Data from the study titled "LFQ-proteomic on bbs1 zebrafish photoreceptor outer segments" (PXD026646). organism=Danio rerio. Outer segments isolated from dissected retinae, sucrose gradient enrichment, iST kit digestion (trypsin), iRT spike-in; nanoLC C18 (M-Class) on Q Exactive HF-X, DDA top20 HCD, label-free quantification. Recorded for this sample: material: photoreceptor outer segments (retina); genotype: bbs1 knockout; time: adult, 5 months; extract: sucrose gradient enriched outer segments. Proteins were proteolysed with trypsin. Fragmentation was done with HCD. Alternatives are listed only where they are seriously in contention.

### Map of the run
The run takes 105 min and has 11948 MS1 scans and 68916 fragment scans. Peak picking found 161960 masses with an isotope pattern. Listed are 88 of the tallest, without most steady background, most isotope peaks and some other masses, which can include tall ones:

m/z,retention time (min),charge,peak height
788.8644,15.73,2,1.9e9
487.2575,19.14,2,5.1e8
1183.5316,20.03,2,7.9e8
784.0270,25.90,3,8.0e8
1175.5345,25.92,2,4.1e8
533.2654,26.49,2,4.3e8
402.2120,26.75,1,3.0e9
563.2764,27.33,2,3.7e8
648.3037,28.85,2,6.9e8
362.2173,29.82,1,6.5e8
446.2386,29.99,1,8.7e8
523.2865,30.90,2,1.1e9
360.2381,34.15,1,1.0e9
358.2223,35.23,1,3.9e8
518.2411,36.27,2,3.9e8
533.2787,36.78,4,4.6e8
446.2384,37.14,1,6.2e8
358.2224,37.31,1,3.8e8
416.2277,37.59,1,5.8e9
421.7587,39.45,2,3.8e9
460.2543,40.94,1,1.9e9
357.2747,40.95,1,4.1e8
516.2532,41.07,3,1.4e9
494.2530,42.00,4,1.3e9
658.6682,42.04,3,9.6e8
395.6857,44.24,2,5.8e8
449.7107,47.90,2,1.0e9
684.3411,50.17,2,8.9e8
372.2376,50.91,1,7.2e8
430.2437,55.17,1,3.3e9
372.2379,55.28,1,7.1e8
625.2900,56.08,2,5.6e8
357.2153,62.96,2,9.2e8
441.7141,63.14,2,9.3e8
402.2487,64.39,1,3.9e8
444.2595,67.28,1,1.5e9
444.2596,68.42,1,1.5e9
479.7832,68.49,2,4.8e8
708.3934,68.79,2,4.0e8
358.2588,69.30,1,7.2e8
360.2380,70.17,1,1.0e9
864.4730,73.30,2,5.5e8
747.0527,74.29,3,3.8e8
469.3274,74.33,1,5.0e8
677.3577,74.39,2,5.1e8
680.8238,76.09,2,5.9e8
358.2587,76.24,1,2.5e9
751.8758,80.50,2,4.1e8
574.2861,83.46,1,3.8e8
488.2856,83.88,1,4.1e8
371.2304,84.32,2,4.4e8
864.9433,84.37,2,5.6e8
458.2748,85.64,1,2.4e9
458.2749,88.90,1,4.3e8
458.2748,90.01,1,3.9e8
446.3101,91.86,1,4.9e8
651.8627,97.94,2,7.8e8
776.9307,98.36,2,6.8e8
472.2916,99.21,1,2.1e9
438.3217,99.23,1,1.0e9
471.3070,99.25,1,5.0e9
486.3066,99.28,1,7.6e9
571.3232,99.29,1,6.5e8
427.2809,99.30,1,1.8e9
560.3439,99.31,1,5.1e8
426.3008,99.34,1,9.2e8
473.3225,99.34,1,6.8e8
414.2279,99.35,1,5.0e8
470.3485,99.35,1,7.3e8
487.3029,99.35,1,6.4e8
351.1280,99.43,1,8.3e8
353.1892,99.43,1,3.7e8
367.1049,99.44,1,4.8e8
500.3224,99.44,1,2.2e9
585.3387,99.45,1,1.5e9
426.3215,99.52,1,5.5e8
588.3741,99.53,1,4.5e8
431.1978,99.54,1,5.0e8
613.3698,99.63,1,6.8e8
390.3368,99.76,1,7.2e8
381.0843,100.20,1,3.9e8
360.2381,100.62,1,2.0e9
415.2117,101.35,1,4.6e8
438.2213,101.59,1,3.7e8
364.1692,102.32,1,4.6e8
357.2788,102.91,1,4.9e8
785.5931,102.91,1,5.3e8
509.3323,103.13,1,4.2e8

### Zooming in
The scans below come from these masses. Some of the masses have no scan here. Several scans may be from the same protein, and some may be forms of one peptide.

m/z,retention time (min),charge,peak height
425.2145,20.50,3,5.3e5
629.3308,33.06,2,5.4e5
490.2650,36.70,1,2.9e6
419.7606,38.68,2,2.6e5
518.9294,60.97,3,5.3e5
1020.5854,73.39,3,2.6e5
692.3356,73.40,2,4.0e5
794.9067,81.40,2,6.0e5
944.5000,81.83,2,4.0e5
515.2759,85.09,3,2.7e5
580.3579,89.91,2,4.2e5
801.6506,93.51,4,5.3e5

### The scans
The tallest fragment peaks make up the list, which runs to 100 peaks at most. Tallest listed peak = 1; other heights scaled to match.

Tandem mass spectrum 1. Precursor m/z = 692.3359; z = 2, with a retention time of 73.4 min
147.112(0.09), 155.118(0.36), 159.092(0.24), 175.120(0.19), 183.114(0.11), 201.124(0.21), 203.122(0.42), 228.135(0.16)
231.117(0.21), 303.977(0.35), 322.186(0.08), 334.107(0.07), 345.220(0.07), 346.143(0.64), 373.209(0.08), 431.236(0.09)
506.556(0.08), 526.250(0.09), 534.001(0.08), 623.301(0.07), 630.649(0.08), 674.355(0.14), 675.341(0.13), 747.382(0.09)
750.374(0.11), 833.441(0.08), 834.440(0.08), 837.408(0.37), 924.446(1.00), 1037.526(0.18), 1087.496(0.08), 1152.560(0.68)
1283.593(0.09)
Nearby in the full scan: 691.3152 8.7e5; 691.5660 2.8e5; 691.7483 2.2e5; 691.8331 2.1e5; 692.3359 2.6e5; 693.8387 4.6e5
Best hit: VMDISSGEEFLR picked at isotope +1
Match confidence: 0.99
Protein: Phosducin-like (pdcl, F1QTL0)
Matched peaks: y1 = 175.120, int. IS-H2O = 183.114, int. IS = 201.124, a2 = 203.122, b2 = 231.117, b3 = 346.143, y5-H2O = 675.341, y6 = 750.374, y7 = 837.408, y8 = 924.446, y9 = 1037.526, y10 = 1152.560, y11 = 1283.593

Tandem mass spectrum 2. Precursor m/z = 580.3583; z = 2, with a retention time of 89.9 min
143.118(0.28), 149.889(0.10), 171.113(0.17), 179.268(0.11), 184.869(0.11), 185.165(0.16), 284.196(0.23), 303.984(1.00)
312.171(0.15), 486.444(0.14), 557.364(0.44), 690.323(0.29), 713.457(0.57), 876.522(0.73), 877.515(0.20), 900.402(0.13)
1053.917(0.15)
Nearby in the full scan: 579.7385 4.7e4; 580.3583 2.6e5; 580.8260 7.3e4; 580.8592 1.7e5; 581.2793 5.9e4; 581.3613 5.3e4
Best hit: GLLYGVPISIK
Match confidence: 0.90
Protein: Fatty-acid amide hydrolase 1 (faah, A8DRM1)
Matched peaks: a2 = 143.118, b2 = 171.113, b3 = 284.196, y5 = 557.364, y7 = 713.457, y8 = 876.522

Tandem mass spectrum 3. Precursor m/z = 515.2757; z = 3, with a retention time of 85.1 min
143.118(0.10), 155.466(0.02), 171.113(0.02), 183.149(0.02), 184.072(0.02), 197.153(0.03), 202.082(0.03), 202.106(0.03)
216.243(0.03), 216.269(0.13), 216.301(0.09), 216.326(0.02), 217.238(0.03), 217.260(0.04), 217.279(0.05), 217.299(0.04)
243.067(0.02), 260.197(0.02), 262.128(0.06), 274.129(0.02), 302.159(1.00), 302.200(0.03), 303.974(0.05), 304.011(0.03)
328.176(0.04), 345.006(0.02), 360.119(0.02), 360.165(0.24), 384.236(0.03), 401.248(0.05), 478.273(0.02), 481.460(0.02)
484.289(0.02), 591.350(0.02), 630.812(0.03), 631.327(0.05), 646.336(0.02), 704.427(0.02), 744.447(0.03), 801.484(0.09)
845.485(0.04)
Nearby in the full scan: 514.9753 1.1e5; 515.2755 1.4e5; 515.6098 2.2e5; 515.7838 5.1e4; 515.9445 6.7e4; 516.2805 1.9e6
Best hit: GILGDGGETLFSHLK
Match confidence: 0.90
Protein: Fatty-acid amide hydrolase 1 (faah, A8DRM1)
Matched peaks: a2 = 143.118, b2 = 171.113, y2 = 260.197, y4 = 484.289, y12²⁺ = 630.812, y6 = 744.447, y7 = 845.485

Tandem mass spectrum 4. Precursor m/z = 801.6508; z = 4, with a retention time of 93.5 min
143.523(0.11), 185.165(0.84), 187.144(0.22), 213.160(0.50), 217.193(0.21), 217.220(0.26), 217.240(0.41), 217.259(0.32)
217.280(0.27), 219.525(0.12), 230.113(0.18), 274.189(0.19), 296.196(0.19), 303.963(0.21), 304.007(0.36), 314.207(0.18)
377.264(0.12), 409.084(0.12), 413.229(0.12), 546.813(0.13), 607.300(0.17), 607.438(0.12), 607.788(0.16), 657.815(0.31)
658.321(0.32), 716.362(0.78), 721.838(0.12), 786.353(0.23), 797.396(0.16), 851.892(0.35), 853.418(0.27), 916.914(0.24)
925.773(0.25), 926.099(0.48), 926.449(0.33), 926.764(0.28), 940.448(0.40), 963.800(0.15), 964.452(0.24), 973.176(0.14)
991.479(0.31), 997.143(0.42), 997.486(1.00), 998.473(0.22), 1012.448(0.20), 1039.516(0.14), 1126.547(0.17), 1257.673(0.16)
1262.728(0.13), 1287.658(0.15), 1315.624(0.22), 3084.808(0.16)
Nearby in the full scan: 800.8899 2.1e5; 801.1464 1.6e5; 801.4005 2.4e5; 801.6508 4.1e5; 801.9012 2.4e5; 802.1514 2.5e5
Best hit: VLTLSDRPLDFLEMEQTSSVSHPSEEVR picked at isotope +2
Match confidence: 0.99
Protein: Mitochondrial fission factor homolog B (zgc:66022, Q7SZQ4)
Matched peaks: a2 = 185.165, b2 = 213.160, int. QT = 230.113, y2 = 274.189, b3-H2O = 296.196, b3 = 314.207, b10-H2O²⁺ = 546.813, y11²⁺ = 607.300, y12²⁺ = 657.815, y12²⁺ M+1 = 658.321, y6 = 716.362, y13²⁺ = 721.838, y14²⁺ = 786.353, y15²⁺ = 851.892, y7 = 853.418, y24³⁺ = 925.773, y24³⁺ M+1 = 926.099, y8 = 940.448, y17-NH3²⁺ = 964.452, y26³⁺ = 997.143, y26³⁺ M+1 = 997.486, y9 = 1039.516, y10 = 1126.547, b11 = 1257.673

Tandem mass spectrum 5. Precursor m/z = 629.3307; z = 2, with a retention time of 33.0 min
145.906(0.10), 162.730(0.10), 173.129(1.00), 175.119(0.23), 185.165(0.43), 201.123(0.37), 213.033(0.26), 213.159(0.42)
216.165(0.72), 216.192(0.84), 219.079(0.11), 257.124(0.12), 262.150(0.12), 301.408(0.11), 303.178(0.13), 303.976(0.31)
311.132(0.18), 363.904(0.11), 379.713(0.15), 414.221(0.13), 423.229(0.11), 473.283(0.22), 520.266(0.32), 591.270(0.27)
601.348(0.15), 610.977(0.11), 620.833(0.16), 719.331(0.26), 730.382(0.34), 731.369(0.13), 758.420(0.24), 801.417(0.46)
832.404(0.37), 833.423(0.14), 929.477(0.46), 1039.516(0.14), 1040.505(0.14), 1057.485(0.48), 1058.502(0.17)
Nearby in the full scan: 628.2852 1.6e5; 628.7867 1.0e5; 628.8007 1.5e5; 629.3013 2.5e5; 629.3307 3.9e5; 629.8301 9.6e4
Best hit: SLQQAEQAVQR
Match confidence: 0.99
Protein: Fatty-acid amide hydrolase 1 (faah, A8DRM1)
Matched peaks: a2 = 173.129, y1 = 175.119, b2 = 201.123, y2 = 303.178, y4 = 473.283, y9-H2O²⁺ = 520.266, y5 = 601.348, y6 = 730.382, y7 = 801.417, y8 = 929.477, y9-H2O = 1039.516, y9-NH3 = 1040.505

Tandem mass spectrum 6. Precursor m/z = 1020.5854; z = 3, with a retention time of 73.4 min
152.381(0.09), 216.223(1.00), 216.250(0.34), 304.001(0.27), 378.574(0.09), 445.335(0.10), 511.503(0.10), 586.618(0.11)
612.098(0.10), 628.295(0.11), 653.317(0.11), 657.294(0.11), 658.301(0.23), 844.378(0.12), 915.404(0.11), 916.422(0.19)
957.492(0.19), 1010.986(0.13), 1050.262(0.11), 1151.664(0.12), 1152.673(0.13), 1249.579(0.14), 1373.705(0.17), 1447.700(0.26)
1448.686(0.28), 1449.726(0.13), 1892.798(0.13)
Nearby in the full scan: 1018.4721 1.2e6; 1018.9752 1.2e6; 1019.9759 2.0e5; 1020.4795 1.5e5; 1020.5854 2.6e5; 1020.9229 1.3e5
Best hit: unidentified

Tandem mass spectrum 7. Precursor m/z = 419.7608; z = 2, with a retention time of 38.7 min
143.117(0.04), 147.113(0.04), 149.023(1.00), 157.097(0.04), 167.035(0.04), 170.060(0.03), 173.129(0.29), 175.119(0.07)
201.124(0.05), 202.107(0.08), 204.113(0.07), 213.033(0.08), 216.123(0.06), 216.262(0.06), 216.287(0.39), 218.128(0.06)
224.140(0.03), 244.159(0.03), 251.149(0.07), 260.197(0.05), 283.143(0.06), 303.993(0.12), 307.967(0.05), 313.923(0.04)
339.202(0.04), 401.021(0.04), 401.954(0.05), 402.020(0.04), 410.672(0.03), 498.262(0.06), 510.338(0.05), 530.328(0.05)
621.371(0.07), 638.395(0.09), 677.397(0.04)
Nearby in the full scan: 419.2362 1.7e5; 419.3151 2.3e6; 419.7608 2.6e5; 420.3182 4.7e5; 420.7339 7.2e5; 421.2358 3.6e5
Best hit: SLQLHLK
Match confidence: 0.90
Protein: Vezatin isoform X1 (vezt, A0AC58J4S9)
Matched peaks: y1 = 147.113, a2 = 173.129, b2 = 201.124, y2 = 260.197, y4 = 510.338, y5-NH3 = 621.371, y5 = 638.395

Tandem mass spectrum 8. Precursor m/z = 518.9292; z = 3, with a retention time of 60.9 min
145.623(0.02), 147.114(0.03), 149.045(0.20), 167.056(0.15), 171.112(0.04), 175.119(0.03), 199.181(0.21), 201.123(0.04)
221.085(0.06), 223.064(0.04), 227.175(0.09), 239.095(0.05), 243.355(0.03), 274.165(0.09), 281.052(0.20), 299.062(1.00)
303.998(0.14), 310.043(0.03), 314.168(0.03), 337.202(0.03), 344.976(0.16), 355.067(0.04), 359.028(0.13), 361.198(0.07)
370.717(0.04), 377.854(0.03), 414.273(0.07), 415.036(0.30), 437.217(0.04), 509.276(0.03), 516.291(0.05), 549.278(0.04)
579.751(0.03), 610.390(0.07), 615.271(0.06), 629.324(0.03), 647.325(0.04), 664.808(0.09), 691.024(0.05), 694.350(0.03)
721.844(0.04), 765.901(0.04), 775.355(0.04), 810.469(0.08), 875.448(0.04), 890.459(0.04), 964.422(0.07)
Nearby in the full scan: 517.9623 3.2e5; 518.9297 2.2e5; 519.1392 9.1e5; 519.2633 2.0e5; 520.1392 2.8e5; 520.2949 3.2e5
Best hit: IIVAGHSDDMPFPR
Match confidence: 0.99
Protein: Mitochondrial fission factor homolog B (zgc:66022, Q7SZQ4)
Matched peaks: y1 = 175.119, a2 = 199.181, b2 = 227.175, y4 = 516.291, y10²⁺ = 579.751, y11²⁺ = 615.271, y5 = 647.325, y12²⁺ = 664.808, y8 = 964.422

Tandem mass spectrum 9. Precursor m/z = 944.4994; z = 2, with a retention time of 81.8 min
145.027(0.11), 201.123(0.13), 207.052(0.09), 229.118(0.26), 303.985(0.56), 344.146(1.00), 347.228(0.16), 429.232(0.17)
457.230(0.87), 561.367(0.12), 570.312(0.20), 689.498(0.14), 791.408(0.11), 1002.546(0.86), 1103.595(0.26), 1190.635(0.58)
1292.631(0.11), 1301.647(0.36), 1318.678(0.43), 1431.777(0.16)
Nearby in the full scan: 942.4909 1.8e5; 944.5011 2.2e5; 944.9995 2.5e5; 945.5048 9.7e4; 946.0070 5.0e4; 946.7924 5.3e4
Best hit: DLDLIQSTPQESTLSLK
Match confidence: 0.99
Protein: Mitochondrial fission factor homolog B (zgc:66022, Q7SZQ4)
Matched peaks: a2 = 201.123, b2 = 229.118, b3 = 344.146, y3 = 347.228, a4 = 429.232, b4 = 457.230, y5 = 561.367, b5 = 570.312, y9 = 1002.546, y10 = 1103.595, y11 = 1190.635, y12-NH3 = 1301.647, y12 = 1318.678, y13 = 1431.777

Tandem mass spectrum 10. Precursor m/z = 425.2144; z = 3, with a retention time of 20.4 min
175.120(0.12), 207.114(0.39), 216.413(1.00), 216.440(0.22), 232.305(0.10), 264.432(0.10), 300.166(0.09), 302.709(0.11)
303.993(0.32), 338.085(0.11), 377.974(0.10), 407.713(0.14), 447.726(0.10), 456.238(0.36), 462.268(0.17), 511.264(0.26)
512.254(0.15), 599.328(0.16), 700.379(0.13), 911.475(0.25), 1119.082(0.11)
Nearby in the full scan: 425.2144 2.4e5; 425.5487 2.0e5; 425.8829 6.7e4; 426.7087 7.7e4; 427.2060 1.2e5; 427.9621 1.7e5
Best hit: YAQPNTHSSIR
Match confidence: 0.99
Protein: Phosducin-like (pdcl, F1QTL0)
Matched peaks: y1 = 175.120, a2 = 207.114, y5²⁺ = 300.166, y7²⁺ = 407.713, y8-NH3²⁺ = 447.726, y8²⁺ = 456.238, y4 = 462.268, y9-H2O²⁺ = 511.264, y5 = 599.328, y6 = 700.379, y8 = 911.475

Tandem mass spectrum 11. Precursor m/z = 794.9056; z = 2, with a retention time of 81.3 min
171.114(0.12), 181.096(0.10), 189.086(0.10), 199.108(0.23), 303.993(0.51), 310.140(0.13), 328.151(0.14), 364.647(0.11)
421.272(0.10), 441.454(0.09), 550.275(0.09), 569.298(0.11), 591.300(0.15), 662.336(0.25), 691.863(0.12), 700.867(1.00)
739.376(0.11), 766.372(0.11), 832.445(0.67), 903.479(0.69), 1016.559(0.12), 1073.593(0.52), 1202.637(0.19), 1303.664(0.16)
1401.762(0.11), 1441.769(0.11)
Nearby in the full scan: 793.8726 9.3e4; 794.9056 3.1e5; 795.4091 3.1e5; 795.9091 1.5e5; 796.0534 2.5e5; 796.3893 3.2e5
Best hit: TSPTEGLAGLATDLDK
Match confidence: 0.99
Protein: Plasma membrane calcium-transporting ATPase 2 isoform X1 (atp2b2, A0AC58GQM3)
Matched peaks: int. GL = 171.114, int. PT-H2O = 181.096, b2 = 189.086, int. PT = 199.108, int. PTE-H2O = 310.140, int. PTE = 328.151, y5 = 591.300, y6 = 662.336, y14-H2O²⁺ = 691.863, y14²⁺ = 700.867, b8-H2O = 739.376, y8 = 832.445, y9 = 903.479, y10 = 1016.559, y11 = 1073.593, y12 = 1202.637, y13 = 1303.664

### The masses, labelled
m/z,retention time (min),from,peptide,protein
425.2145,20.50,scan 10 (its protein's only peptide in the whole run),YAQPNTHSSIR,pdcl (rests on one peptide)
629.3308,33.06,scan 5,SLQQAEQAVQR,faah
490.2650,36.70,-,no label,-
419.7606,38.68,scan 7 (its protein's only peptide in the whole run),SLQLHLK,vezt (rests on one peptide)
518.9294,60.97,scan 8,IIVAGHSDDMPFPR,zgc:66022
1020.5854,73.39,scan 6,no label,-
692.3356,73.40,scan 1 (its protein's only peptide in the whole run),VMDISSGEEFLR picked at isotope +1,pdcl (rests on one peptide)
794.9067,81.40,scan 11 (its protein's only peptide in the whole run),TSPTEGLAGLATDLDK,atp2b2 (rests on one peptide)
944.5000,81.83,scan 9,DLDLIQSTPQESTLSLK,zgc:66022
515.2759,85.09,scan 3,GILGDGGETLFSHLK,faah
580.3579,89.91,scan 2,GLLYGVPISIK,faah
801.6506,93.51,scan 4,VLTLSDRPLDFLEMEQTSSVSHPSEEVR picked at isotope +2,zgc:66022

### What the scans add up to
- Scans 1 and 10: 2 peptides of Phosducin-like (pdcl, F1QTL0). These scans cover residues 162-173 and 279-289 of its 306 residues.
- Scans 2, 3 and 5: 3 peptides of Fatty-acid amide hydrolase 1 (faah, A8DRM1). These scans cover residues 57-67, 140-150 and 387-401 of its 590 residues.
- Scans 4, 8 and 9: 3 peptides of Mitochondrial fission factor homolog B (zgc:66022, Q7SZQ4). These scans cover residues 68-98 and 103-130 of its 230 residues.